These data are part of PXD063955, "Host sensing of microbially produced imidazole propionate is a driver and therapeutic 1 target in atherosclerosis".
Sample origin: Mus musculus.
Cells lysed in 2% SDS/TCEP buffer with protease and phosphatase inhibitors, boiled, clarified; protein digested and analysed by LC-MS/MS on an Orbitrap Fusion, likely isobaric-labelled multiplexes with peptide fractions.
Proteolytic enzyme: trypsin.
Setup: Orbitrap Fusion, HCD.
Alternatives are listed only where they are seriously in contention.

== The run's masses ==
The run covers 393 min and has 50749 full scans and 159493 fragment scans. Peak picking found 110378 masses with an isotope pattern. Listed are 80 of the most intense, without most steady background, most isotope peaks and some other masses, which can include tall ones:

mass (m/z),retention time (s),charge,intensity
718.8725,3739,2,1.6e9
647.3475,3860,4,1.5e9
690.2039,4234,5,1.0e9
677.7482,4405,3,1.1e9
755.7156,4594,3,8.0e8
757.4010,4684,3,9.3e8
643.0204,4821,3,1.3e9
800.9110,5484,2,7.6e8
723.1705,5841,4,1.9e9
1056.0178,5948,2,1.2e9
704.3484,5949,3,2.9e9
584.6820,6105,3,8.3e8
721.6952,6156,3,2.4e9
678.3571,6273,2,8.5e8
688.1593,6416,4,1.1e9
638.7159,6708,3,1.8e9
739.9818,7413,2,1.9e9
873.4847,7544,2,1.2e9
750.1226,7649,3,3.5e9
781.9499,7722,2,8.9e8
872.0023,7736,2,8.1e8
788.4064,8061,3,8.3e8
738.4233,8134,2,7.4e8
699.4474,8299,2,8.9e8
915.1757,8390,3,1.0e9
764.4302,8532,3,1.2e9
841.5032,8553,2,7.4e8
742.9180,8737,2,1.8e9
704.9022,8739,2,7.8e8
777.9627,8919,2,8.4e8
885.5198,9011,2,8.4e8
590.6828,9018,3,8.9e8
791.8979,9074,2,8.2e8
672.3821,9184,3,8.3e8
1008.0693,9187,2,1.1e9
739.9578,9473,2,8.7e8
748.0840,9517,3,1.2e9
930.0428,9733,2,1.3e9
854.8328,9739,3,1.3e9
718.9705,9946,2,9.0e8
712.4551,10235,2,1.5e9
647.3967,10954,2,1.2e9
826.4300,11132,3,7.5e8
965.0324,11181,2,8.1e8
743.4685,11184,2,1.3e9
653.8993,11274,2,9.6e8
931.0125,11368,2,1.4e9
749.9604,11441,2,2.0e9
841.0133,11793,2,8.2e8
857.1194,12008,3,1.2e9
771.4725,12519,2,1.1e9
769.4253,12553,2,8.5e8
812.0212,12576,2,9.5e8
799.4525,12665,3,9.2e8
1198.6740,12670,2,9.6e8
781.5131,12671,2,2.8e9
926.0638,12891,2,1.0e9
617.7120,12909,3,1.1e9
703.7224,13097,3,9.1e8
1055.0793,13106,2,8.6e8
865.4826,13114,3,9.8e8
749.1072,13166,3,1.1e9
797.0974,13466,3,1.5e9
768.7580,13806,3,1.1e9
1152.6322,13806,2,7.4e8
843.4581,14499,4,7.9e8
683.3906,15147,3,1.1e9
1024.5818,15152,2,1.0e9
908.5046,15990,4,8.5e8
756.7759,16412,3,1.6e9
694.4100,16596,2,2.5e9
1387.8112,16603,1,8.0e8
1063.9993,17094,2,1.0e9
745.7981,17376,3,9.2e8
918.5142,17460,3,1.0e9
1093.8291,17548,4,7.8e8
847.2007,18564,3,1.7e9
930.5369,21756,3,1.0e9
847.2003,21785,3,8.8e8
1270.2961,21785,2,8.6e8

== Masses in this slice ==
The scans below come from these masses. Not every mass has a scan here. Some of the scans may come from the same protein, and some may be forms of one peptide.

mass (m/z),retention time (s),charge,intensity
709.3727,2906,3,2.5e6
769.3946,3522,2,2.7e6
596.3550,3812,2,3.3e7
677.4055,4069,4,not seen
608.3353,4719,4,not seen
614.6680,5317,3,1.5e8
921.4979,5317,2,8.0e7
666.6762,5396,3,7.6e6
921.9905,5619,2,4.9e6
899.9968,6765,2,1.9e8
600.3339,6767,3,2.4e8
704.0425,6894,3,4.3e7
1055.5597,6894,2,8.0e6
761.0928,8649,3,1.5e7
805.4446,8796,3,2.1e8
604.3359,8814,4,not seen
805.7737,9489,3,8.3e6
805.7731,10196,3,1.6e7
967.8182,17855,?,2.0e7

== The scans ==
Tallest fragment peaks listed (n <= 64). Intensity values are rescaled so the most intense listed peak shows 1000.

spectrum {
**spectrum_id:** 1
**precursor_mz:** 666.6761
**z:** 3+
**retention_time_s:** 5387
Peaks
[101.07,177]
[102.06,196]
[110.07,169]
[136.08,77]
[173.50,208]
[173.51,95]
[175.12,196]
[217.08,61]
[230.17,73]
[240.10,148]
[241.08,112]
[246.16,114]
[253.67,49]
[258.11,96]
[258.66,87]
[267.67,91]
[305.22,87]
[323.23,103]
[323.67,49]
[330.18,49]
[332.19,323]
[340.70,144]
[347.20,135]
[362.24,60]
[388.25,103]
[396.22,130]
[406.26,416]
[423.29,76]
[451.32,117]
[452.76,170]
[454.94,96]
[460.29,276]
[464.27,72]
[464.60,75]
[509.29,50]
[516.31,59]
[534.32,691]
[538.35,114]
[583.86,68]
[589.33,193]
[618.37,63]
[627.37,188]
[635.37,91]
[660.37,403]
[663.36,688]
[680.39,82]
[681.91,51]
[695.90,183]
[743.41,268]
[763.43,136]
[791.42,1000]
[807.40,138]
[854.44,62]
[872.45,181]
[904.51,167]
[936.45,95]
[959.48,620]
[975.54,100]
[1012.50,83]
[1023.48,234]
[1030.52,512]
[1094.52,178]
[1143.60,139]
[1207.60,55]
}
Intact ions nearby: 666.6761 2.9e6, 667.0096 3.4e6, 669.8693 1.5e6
Possible sequences:
1. [TMTpro]-TQEQLASEM[Oxidation]AELTAR 0.99
From: Moesin (Msn, P26041)
Matched peaks:
  175.12 y1
  246.16 y2
  347.20 y3
  460.29 y4
  589.33 y5
  660.37 y6
  807.40 y7
  936.45 y8
  1023.48 y9
  1094.52 y10
  1207.60 y11
  406.26 b1
  534.32 b2
  663.36 b3
  791.42 b4
  904.51 b5
  975.54 b6
  330.18 y3-17
  743.41 y7-64
  872.45 y8-64
  959.48 y9-64
  1030.52 y10-64
  1143.60 y11-64
  516.31 b2-18
  635.37 a3
  763.43 a4
  217.08 internal-SE
  240.10 internal-QE-18
  258.11 internal-QE
  101.07 imm(Q)
  102.06 imm(E)
  305.22 whole tag

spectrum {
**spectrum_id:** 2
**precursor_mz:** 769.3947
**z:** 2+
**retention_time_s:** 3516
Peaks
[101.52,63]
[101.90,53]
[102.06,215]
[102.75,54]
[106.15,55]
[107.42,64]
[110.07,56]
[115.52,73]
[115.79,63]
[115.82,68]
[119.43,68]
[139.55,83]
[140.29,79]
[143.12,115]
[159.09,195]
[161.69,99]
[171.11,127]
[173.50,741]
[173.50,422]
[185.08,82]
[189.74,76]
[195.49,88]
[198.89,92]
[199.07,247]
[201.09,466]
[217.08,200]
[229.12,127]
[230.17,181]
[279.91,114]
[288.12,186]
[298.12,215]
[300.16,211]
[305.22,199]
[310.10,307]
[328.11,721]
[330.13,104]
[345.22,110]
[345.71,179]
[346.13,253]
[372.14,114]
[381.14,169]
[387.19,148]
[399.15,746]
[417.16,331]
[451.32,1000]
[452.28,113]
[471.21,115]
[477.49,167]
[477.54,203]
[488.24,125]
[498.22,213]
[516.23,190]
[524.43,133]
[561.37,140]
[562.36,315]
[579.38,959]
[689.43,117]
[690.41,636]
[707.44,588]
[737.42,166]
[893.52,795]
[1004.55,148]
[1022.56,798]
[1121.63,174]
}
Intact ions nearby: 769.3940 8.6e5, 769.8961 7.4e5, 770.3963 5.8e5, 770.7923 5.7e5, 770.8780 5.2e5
Possible sequences:
1. ESEAVEWQQK[TMTpro] 0.99
From: Moesin (Msn, P26041)
Matched peaks:
  451.32 y1
  579.38 y2
  707.44 y3
  893.52 y4
  1022.56 y5
  1121.63 y6
  217.08 b2
  346.13 b3
  417.16 b4
  516.23 b5
  561.37 y2-18
  562.36 y2-17
  689.43 y3-18
  690.41 y3-17
  1004.55 y5-18
  199.07 b2-18
  328.11 b3-18
  399.15 b4-18
  498.22 b5-18
  102.06 a1
  488.24 a5
  143.12 internal-AV-28
  171.11 internal-AV
  201.09 internal-EA
  229.12 internal-VE
  288.12 internal-SEA
  300.16 internal-EAV
  387.19 internal-SEAV
  159.09 imm(W)
  305.22 whole tag

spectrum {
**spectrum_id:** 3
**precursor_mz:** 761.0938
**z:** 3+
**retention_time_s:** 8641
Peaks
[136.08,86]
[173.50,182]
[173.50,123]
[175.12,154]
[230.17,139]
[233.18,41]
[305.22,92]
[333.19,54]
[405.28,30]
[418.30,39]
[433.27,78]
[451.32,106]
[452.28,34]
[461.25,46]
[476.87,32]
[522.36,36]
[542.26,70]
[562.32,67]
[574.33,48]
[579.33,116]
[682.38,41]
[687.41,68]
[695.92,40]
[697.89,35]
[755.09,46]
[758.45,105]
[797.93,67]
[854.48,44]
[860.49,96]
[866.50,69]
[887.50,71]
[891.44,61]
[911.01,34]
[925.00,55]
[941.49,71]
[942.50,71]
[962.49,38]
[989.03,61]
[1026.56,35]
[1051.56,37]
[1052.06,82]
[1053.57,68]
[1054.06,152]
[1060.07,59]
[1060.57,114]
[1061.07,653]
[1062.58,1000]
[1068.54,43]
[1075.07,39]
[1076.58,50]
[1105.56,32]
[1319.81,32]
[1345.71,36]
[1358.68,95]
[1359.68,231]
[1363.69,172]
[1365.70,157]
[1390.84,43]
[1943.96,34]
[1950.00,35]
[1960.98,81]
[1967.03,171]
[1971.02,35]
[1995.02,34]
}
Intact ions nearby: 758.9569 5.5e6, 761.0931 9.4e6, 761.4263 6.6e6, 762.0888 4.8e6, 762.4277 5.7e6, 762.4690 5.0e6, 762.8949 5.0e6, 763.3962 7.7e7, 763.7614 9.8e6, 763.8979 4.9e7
Possible sequences:
1. [TMTpro]-QEAEEAK[TMTpro]EALLQASR 0.99
From: Moesin (Msn, P26041)
Matched peaks:
  175.12 y1
  333.19 y3
  461.25 y4
  574.33 y5
  687.41 y6
  758.45 y7
  887.50 y8
  1319.81 y9
  1390.84 y10
  695.92 y10^2+
  860.49 y13^2+
  925.00 y14^2+
  433.27 b1
  562.32 b2
  891.44 b5
  697.89 b7^2+
  797.93 b9^2+
  854.48 b10^2+
  911.01 b11^2+
  405.28 a1
  755.09 precursor-18^3+
  305.22 whole tag

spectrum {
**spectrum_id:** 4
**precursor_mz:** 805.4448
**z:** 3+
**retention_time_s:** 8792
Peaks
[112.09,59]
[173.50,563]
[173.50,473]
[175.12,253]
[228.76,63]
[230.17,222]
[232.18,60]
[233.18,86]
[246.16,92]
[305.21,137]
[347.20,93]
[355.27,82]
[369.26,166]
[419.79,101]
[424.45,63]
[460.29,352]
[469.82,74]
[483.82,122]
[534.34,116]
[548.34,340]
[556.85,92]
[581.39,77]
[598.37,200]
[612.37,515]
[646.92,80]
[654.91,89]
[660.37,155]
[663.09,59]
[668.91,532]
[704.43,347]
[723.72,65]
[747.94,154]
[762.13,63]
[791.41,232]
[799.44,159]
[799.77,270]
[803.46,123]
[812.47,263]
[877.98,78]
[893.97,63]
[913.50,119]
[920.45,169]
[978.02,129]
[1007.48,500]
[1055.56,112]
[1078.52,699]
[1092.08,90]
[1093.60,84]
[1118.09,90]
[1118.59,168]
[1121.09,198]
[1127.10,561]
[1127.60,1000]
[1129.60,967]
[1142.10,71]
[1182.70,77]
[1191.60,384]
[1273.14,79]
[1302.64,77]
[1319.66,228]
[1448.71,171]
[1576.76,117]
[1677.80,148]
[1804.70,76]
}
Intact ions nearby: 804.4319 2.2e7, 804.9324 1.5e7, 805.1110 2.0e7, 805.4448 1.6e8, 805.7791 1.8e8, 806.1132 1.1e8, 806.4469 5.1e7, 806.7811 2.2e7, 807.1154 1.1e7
Against scan 1, this peptide measures about 416.31 Da heavier. Shared peaks include scan 1's y1, y2, y3, y4 and y6.
Possible sequences:
1. [TMTpro]-K[TMTpro]TQEQLASEMAELTAR 0.99
From: Moesin (Msn, P26041)
Matched peaks:
  175.12 y1
  246.16 y2
  347.20 y3
  460.29 y4
  660.37 y6
  791.41 y7
  920.45 y8
  1007.48 y9
  1078.52 y10
  1191.60 y11
  1319.66 y12
  1448.71 y13
  1576.76 y14
  1677.80 y15
  369.26 b1^2+
  419.79 b2^2+
  483.82 b3^2+
  548.34 b4^2+
  612.37 b5^2+
  668.91 b6^2+
  704.43 b7^2+
  747.94 b8^2+
  812.47 b9^2+
  877.98 b10^2+
  913.50 b11^2+
  978.02 b12^2+
  1302.64 y12-17
  803.46 b9-18^2+
  799.44 precursor-18^3+
  799.77 precursor-17^3+
  112.09 imm(R-17)
  305.21 whole tag

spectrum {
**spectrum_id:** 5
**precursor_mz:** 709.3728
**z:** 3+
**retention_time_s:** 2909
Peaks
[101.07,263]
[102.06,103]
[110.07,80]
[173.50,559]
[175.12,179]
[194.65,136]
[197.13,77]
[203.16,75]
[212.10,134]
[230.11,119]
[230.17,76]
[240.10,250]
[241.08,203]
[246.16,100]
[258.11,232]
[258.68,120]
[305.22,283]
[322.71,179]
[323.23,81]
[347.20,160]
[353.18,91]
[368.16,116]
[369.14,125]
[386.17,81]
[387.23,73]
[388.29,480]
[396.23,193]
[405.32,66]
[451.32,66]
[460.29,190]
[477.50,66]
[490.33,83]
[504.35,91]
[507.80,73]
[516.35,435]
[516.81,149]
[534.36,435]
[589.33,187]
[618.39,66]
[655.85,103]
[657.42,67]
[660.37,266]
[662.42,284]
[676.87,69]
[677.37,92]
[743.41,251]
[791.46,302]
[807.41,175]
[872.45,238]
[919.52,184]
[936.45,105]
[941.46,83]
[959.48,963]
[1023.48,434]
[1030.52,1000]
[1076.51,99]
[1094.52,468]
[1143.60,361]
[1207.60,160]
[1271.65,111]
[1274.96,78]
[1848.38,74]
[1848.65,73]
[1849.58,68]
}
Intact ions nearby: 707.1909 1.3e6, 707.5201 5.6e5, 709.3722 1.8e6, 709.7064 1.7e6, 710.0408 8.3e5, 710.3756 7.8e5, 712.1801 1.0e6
Relative to scan 1, the neutral mass is about 128.09 Da heavier. Recurring here: that scan's y4, y5, y6, y7, y8, y9, y10 and y11. Moved by the same mass: that scan's b1 to 534.36 (b2 here), b2 to 662.42 (b3 here), b3 to 791.46 (b4 here), b4 to 919.52 (b5 here).
Possible sequences:
1. K[TMTpro]TQEQLASEM[Oxidation]AELTAR 0.99
From: Moesin (Msn, P26041)
Matched peaks:
  175.12 y1
  246.16 y2
  347.20 y3
  460.29 y4
  589.33 y5
  660.37 y6
  807.41 y7
  936.45 y8
  1023.48 y9
  1094.52 y10
  1207.60 y11
  534.36 b2
  662.42 b3
  791.46 b4
  396.23 b4^2+
  919.52 b5
  516.81 b6^2+
  743.41 y7-64
  872.45 y8-64
  959.48 y9-64
  1030.52 y10-64
  1076.51 y10-18
  1143.60 y11-64
  516.35 b2-18
  258.68 b2-18^2+
  322.71 b3-18^2+
  387.23 b4-18^2+
  507.80 b6-18^2+
  405.32 a1
  368.16 internal-QEQ-18
  386.17 internal-QEQ
  101.07 imm(Q)
  102.06 imm(E)
  305.22 whole tag

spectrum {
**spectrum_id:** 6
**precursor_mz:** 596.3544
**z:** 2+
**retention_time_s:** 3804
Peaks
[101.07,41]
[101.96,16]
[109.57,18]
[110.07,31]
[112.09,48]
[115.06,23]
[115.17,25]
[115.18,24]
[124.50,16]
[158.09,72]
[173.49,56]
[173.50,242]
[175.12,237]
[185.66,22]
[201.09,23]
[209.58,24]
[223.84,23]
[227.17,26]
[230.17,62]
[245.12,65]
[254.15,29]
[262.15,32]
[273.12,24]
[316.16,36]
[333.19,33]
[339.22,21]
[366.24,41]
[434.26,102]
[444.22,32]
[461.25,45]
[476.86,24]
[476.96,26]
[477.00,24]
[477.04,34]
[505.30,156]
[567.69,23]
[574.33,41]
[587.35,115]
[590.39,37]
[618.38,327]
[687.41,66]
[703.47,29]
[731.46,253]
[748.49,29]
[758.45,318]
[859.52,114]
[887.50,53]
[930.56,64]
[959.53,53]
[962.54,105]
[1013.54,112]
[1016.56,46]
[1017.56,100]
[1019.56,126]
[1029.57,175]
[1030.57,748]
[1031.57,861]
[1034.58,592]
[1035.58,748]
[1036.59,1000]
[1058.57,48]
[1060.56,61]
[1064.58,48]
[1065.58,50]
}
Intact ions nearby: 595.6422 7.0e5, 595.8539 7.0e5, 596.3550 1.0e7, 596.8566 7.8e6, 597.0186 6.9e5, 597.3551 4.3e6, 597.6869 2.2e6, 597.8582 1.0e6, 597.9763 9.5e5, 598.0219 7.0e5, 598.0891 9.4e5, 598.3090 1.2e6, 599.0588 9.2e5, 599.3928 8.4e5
Compared with scan 3, the neutral mass is about 1089.57 Da lighter. Recurring here: that scan's y1, y3, y4, y5, y6 and y7.
Possible sequences:
1. [TMTpro]-EALLQASR 0.99
From: Moesin (Msn, P26041)
Matched peaks:
  175.12 y1
  262.15 y2
  333.19 y3
  461.25 y4
  574.33 y5
  687.41 y6
  758.45 y7
  434.26 b1
  505.30 b2
  618.38 b3
  731.46 b4
  859.52 b5
  930.56 b6
  158.09 y1-17
  245.12 y2-17
  316.16 y3-17
  444.22 y4-17
  590.39 a3
  703.47 a4
  587.35 precursor-18^2+
  101.07 imm(Q)
  112.09 imm(R-17)

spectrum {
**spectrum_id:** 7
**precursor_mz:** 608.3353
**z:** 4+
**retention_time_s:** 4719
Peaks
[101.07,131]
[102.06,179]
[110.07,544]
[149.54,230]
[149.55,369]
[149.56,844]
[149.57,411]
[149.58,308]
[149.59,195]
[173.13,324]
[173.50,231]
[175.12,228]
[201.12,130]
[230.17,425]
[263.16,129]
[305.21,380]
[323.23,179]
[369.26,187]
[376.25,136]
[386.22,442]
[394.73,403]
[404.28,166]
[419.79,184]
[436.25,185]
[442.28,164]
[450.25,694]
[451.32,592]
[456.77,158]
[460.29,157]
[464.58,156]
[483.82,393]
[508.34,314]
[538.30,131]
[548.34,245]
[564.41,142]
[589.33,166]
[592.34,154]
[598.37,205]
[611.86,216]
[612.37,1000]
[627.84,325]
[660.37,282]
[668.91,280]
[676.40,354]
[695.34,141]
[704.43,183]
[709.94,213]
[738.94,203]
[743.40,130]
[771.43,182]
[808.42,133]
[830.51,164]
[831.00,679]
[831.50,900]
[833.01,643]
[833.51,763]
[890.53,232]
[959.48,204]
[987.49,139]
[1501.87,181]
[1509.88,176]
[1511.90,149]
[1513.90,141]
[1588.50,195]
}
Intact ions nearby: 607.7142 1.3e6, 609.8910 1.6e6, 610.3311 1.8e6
Relative to scan 5, the neutral mass is about 304.22 Da heavier. Recurring here: that scan's y1, y4, y5 and y6. Moved by the same mass, divided by the ion's charge: that scan's b4^2+ to 548.34, b6^2+ to 668.91.
Possible sequences:
1. [TMTpro]-K[TMTpro]TQEQLASEM[Oxidation]AELTAR 0.99
From: Moesin (Msn, P26041)
Matched peaks:
  175.12 y1
  460.29 y4
  589.33 y5
  660.37 y6
  369.26 b1^2+
  419.79 b2^2+
  483.82 b3^2+
  548.34 b4^2+
  612.37 b5^2+
  668.91 b6^2+
  704.43 b7^2+
  442.28 y4-18
  743.40 y7-64
  959.48 y9-64
  738.94 b8-18^2+
  592.34 precursor-64^4+
  101.07 imm(Q)
  102.06 imm(E)
  305.21 whole tag

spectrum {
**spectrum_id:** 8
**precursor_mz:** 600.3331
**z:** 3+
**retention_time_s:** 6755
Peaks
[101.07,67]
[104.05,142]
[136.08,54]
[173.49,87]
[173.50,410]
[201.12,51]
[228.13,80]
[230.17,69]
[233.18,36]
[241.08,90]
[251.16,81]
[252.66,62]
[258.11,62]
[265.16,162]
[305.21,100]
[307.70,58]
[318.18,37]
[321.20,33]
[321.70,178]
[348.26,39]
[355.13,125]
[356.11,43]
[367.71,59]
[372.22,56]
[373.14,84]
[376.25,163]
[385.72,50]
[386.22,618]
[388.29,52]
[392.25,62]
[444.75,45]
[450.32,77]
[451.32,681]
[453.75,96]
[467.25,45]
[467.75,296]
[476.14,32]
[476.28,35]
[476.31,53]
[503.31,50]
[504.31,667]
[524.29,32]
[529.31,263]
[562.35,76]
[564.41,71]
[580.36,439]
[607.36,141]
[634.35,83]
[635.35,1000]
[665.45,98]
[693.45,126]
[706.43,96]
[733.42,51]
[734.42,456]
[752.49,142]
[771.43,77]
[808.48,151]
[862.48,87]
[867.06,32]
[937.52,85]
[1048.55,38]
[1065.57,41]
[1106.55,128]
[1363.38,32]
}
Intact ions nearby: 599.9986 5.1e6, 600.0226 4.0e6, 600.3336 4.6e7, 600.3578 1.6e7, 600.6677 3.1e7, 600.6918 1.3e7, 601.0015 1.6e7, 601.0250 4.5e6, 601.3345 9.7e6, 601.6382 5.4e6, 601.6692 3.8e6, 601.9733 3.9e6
Possible sequences:
1. [TMTpro]-AQMVQEDLEK[TMTpro] 0.99
From: Moesin (Msn, P26041)
Matched peaks:
  451.32 y1
  580.36 y2
  693.45 y3
  808.48 y4
  937.52 y5
  1065.57 y6
  376.25 b1
  504.31 b2
  635.35 b3
  734.42 b4
  862.48 b5
  1106.55 b7
  562.35 y2-18
  1048.55 y6-17
  524.29 y6-18^2+
  348.26 a1
  476.31 a2
  607.36 a3
  706.43 a4
  228.13 internal-VQ
  258.11 internal-QE
  355.13 internal-QED-18
  373.14 internal-QED
  101.07 imm(Q)
  104.05 imm(M)
  305.21 whole tag

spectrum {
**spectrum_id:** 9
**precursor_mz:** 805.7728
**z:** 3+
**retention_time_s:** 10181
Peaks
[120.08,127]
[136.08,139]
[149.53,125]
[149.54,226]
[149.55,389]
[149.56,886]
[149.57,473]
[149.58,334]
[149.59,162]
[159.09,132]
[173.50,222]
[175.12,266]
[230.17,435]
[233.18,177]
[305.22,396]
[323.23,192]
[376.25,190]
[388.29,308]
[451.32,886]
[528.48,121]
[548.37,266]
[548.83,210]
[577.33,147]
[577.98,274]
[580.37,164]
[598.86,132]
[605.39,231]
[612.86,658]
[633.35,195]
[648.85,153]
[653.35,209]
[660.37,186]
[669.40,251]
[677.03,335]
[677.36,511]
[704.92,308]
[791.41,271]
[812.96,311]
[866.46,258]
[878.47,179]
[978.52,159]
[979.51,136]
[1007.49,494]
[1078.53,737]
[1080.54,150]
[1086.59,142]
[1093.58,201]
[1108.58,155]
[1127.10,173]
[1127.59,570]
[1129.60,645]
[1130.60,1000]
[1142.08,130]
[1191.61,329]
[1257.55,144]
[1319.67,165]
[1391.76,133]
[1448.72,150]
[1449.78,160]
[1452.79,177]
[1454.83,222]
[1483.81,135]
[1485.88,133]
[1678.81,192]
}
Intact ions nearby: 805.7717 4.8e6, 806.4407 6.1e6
Compared with scan 4, this peptide measures about 0.98 Da heavier. Recurring here: that scan's y1, y6, y7, y9, y10, y11, y12 and y13. Shifted by that mass, divided by the ion's charge: scan 4's b4^2+ to 548.83, b5^2+ to 612.86, b6^2+ to 669.40, b7^2+ to 704.92, b9^2+ to 812.96.
Possible sequences:
1. [TMTpro]-K[TMTpro]TQ[Deamidated]EQLASEMAELTAR 0.95
From: Moesin (Msn, P26041)
Matched peaks:
  175.12 y1
  660.37 y6
  791.41 y7
  1007.49 y9
  1078.53 y10
  1191.61 y11
  1319.67 y12
  1448.72 y13
  1678.81 y15
  548.83 b4^2+
  612.86 b5^2+
  669.40 b6^2+
  704.92 b7^2+
  812.96 b9^2+
  878.47 b10^2+
  978.52 b12^2+
  305.22 whole tag

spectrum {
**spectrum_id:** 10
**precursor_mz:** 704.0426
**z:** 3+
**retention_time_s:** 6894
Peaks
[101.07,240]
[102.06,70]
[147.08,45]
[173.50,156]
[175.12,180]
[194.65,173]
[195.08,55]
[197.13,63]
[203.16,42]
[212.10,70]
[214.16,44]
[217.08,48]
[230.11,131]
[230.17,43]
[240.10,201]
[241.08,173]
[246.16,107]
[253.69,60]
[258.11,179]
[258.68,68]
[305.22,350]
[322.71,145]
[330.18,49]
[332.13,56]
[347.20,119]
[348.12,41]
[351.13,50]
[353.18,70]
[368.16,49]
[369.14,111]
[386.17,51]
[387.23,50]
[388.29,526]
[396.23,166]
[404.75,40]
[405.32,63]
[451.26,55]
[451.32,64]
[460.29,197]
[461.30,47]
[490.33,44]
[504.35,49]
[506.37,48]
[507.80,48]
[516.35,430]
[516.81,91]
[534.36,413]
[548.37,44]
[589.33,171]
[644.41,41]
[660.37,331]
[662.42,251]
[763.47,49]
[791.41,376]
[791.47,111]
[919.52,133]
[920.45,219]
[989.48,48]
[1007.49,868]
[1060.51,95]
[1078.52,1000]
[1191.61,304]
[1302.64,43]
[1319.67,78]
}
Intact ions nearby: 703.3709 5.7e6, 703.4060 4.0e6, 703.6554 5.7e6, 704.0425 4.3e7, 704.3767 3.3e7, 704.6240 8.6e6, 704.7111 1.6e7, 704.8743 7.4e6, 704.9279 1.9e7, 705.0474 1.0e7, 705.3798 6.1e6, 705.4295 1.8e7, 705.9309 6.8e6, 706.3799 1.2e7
Compared with scan 4, this peptide measures about 304.21 Da lighter. The peaks in common include that scan's y4, y6, y7, y8, y9, y10, y11 and y12. Moved by the same mass, divided by the ion's charge: scan 4's b4^2+ to 396.23, b6^2+ to 516.81.
Possible sequences:
1. K[TMTpro]TQEQLASEMAELTAR 0.95
From: Moesin (Msn, P26041)
Matched peaks:
  175.12 y1
  246.16 y2
  347.20 y3
  460.29 y4
  589.33 y5
  660.37 y6
  791.41 y7
  920.45 y8
  1007.49 y9
  1078.52 y10
  1191.61 y11
  1319.67 y12
  534.36 b2
  662.42 b3
  396.23 b4^2+
  919.52 b5
  516.81 b6^2+
  330.18 y3-17
  989.48 y9-18
  1060.51 y10-18
  1302.64 y12-17
  516.35 b2-18
  258.68 b2-18^2+
  644.41 b3-18
  322.71 b3-18^2+
  387.23 b4-18^2+
  451.26 b5-18^2+
  507.80 b6-18^2+
  405.32 a1
  506.37 a2
  212.10 internal-TQ-18
  217.08 internal-SE
  230.11 internal-TQ
  240.10 internal-QE-18
  258.11 internal-QE
  332.13 internal-EMA
  348.12 internal-SEM
  368.16 internal-QEQ-18
  386.17 internal-QEQ
  101.07 imm(Q)
  102.06 imm(E)
  305.22 whole tag

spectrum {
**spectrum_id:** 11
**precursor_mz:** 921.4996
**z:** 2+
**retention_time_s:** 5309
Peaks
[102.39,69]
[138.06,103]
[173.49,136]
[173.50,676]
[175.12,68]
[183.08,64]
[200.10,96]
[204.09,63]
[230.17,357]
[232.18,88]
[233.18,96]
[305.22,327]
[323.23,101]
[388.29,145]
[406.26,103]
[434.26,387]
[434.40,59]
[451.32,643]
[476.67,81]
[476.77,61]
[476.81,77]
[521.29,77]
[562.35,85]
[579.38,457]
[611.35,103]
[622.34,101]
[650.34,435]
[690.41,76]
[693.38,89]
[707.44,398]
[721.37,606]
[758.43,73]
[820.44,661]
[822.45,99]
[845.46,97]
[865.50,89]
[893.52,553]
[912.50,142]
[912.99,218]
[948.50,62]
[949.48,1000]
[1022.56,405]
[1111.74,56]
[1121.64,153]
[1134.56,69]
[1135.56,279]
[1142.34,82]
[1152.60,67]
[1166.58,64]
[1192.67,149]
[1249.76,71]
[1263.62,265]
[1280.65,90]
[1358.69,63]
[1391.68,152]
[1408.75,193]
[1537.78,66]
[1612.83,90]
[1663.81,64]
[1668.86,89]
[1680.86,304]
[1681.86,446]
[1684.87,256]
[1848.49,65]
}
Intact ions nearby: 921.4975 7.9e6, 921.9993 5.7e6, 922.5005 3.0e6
Relative to scan 2, this peptide measures about 304.21 Da heavier. The peaks in common include that scan's y1, y2, y3, y4, y5 and y6. Shifted by that mass: scan 2's b2 to 521.29, b3 to 650.34, b4 to 721.37, b5 to 820.44.
Possible sequences:
1. [TMTpro]-ESEAVEWQQK[TMTpro] 0.99
From: Moesin (Msn, P26041)
Matched peaks:
  451.32 y1
  579.38 y2
  707.44 y3
  893.52 y4
  1022.56 y5
  1121.64 y6
  1192.67 y7
  1408.75 y9
  434.26 b1
  521.29 b2
  650.34 b3
  721.37 b4
  820.44 b5
  949.48 b6
  1135.56 b7
  1263.62 b8
  1391.68 b9
  562.35 y2-17
  690.41 y3-17
  406.26 a1
  622.34 a3
  693.38 a4
  912.50 precursor-18^2+
  912.99 precursor-17^2+
  305.22 whole tag

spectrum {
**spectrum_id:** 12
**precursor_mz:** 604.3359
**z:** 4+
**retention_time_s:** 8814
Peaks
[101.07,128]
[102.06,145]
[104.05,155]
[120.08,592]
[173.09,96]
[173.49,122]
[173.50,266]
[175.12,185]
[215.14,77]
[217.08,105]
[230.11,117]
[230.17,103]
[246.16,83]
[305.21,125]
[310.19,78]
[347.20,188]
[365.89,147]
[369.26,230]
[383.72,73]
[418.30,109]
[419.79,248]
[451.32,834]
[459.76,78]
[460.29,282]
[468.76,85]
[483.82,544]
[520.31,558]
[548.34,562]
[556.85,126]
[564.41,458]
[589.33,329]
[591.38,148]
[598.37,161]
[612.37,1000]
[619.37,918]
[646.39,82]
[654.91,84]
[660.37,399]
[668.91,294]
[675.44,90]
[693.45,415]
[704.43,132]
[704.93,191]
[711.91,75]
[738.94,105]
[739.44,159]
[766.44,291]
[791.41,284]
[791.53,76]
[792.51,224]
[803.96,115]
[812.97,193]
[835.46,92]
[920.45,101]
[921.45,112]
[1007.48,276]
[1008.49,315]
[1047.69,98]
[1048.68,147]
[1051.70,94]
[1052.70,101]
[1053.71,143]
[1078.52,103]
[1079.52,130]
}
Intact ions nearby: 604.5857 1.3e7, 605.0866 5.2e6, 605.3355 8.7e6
The same neutral mass as scan 4, at another charge and at about the same time. Shared peaks include that scan's y2, y3, y4, y6, y7, y8, y9 and y10.
Possible sequences:
1. [TMTpro]-K[TMTpro]TQEQLASEMAELTAR 0.99
From: Moesin (Msn, P26041)
Matched peaks:
  175.12 y1
  246.16 y2
  347.20 y3
  460.29 y4
  589.33 y5
  660.37 y6
  791.41 y7
  920.45 y8
  1007.48 y9
  1078.52 y10
  369.26 b1^2+
  419.79 b2^2+
  483.82 b3^2+
  548.34 b4^2+
  612.37 b5^2+
  668.91 b6^2+
  704.43 b7^2+
  738.94 b8-18^2+
  803.96 b9-17^2+
  173.09 internal-TA
  215.14 internal-LT
  217.08 internal-SE
  230.11 internal-TQ
  101.07 imm(Q)
  102.06 imm(E)
  104.05 imm(M)
  305.21 whole tag
  704.93 b7^2+ 13C
  739.44 b8-18^2+ 13C
  921.45 y8 13C
  1008.49 y9 13C
  1079.52 y10 13C

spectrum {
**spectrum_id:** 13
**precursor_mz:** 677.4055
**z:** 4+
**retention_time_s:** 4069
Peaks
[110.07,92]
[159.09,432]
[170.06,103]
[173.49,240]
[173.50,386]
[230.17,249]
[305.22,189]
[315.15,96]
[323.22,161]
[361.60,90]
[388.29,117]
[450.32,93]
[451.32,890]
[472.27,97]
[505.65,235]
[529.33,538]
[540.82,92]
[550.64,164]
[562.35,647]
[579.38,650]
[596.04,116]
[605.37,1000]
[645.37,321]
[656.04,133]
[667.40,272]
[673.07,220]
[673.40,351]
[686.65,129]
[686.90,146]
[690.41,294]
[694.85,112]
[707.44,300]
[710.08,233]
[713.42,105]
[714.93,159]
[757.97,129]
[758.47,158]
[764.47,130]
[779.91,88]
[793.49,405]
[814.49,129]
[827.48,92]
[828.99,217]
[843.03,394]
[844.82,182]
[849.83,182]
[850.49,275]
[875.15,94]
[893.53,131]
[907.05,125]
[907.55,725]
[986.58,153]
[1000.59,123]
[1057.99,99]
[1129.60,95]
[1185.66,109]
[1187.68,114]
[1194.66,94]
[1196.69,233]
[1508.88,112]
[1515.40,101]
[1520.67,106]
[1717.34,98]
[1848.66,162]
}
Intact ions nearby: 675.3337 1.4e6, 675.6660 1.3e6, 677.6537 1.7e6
Against scan 11, the neutral mass is about 864.61 Da heavier. The peaks in common include that scan's y1, y2, y3 and y4.
Possible sequences:
1. [TMTpro]-K[TMTpro]K[TMTpro]ESEAVEWQQK[TMTpro] 0.99
From: Moesin (Msn, P26041)
Matched peaks:
  451.32 y1
  579.38 y2
  707.44 y3
  893.53 y4
  757.97 b5^2+
  505.65 b5^3+
  793.49 b6^2+
  529.33 b6^3+
  843.03 b7^2+
  562.35 b7^3+
  907.55 b8^2+
  605.37 b8^3+
  1000.59 b9^2+
  667.40 b9^3+
  710.08 b10^3+
  690.41 y3-17
  315.15 internal-WQ
  159.09 imm(W)
  305.22 whole tag

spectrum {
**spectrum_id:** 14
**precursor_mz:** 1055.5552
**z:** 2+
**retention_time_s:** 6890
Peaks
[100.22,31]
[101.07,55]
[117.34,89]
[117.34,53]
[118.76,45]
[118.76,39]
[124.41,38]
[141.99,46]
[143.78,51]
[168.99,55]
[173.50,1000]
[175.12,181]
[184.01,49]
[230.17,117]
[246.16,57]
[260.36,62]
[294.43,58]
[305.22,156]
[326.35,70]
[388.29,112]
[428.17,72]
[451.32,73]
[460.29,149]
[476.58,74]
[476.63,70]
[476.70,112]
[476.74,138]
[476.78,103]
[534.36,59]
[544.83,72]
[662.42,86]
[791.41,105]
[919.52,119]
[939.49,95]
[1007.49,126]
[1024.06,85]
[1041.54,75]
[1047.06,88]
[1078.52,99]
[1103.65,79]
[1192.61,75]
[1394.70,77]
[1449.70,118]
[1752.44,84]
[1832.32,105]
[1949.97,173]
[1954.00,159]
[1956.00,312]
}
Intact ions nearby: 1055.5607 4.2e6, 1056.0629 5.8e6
Same neutral mass as scan 10, in a different charge state and at about the same time. Shared peaks include that scan's b3, b5, y1, y2, y4, y7, y9 and y10.
Possible sequences:
1. K[TMTpro]TQEQLASEMAELTAR 0.75
2. [TMTpro]-KTQEQLASEMAELTAR 0.20
The fragments leave the site open.
From: Moesin (Msn, P26041)
Matched peaks for the first candidate:
  175.12 y1
  246.16 y2
  460.29 y4
  791.41 y7
  1007.49 y9
  1078.52 y10
  534.36 b2
  662.42 b3
  919.52 b5
  1047.06 precursor-17^2+
  101.07 imm(Q)
  305.22 whole tag

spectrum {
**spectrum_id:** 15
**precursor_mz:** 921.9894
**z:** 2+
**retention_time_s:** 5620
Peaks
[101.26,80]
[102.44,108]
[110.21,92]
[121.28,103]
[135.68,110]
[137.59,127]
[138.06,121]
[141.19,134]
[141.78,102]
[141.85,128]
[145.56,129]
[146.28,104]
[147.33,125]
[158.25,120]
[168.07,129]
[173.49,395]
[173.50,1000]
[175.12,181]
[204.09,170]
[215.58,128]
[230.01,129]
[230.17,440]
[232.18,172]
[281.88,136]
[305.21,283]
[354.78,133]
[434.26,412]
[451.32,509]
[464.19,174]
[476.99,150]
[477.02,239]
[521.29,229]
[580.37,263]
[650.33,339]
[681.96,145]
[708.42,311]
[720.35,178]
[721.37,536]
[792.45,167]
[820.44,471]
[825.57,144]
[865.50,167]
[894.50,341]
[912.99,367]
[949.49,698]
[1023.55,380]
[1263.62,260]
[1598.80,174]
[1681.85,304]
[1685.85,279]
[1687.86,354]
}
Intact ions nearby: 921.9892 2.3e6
Compared with scan 11, the neutral mass is about 0.98 Da heavier. The peaks in common include scan 11's b1, b2, b3, b4, b5, b6, b8 and y1. Shifted by that mass: scan 11's y2 to 580.37, y3 to 708.42, y4 to 894.50, y5 to 1023.55.
Possible sequences:
1. [TMTpro]-ESEAVEWQQ[Deamidated]K[TMTpro] 0.99
From: Moesin (Msn, P26041)
Matched peaks:
  451.32 y1
  580.37 y2
  708.42 y3
  894.50 y4
  1023.55 y5
  434.26 b1
  521.29 b2
  650.33 b3
  721.37 b4
  820.44 b5
  949.49 b6
  1263.62 b8
  792.45 a5
  912.99 precursor-18^2+
  305.21 whole tag

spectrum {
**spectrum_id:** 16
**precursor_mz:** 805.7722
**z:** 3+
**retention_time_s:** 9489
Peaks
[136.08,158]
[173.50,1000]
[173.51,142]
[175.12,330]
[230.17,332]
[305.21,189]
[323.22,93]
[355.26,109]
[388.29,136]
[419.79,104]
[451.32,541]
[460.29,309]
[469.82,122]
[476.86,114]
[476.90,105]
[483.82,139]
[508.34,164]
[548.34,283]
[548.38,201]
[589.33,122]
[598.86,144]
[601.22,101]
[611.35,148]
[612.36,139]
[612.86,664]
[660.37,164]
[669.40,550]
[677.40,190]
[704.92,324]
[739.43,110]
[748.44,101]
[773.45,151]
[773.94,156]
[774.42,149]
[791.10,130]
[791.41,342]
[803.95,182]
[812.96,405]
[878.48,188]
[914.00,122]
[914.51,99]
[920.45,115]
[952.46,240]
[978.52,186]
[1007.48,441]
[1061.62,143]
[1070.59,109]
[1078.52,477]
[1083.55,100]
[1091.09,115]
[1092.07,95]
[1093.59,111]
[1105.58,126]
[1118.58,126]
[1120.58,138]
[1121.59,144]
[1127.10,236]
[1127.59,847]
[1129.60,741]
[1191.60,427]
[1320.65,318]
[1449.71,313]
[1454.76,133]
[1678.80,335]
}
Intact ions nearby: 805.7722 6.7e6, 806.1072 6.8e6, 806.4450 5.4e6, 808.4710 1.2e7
The same precursor as scan 9, but 12 min earlier. A modification may sit on another residue here, which would move the fragments between the two sites. The peaks in common include that scan's b12^2+, y1, y6, y7, y9, y10, y11 and y15.
Possible sequences:
1. [TMTpro]-K[TMTpro]TQEQ[Deamidated]LASEMAELTAR 0.99
From: Moesin (Msn, P26041)
Matched peaks:
  175.12 y1
  460.29 y4
  589.33 y5
  660.37 y6
  791.41 y7
  920.45 y8
  1007.48 y9
  1078.52 y10
  1191.60 y11
  1320.65 y12
  1678.80 y15
  419.79 b2^2+
  483.82 b3^2+
  548.34 b4^2+
  612.86 b5^2+
  669.40 b6^2+
  704.92 b7^2+
  748.44 b8^2+
  812.96 b9^2+
  878.48 b10^2+
  914.00 b11^2+
  978.52 b12^2+
  739.43 b8-18^2+
  803.95 b9-18^2+
  305.21 whole tag

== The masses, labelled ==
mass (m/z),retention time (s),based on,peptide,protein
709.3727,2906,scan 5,K[TMTpro]TQEQLASEM[Oxidation]AELTAR,Msn
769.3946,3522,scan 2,ESEAVEWQQK[TMTpro],Msn
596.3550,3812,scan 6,[TMTpro]-EALLQASR,Msn
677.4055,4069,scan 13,[TMTpro]-K[TMTpro]K[TMTpro]ESEAVEWQQK[TMTpro],Msn
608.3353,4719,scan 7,[TMTpro]-K[TMTpro]TQEQLASEM[Oxidation]AELTAR,Msn
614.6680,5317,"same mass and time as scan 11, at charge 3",[TMTpro]-ESEAVEWQQK[TMTpro],Msn
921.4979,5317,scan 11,[TMTpro]-ESEAVEWQQK[TMTpro],Msn
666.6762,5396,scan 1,[TMTpro]-TQEQLASEM[Oxidation]AELTAR,Msn
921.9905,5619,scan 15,[TMTpro]-ESEAVEWQQ[Deamidated]K[TMTpro],Msn
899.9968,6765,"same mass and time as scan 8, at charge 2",[TMTpro]-AQMVQEDLEK[TMTpro],Msn
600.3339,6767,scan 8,[TMTpro]-AQMVQEDLEK[TMTpro],Msn
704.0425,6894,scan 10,K[TMTpro]TQEQLASEMAELTAR,Msn
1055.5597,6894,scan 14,K[TMTpro]TQEQLASEMAELTAR (site uncertain),Msn
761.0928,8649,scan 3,[TMTpro]-QEAEEAK[TMTpro]EALLQASR,Msn
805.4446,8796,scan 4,[TMTpro]-K[TMTpro]TQEQLASEMAELTAR,Msn
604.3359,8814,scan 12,[TMTpro]-K[TMTpro]TQEQLASEMAELTAR,Msn
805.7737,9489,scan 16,[TMTpro]-K[TMTpro]TQEQ[Deamidated]LASEMAELTAR,Msn
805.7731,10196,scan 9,[TMTpro]-K[TMTpro]TQ[Deamidated]EQLASEMAELTAR,Msn
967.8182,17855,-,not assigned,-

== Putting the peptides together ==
- Scans 1, 2, 3, 4, 5, 6, 7, 8, 9, 10, 11, 12, 13, 14, 15 and 16: 7 peptides of Moesin (Msn, P26041). These scans cover residues 394-408, 412-427 and 437-458 of its 577 residues.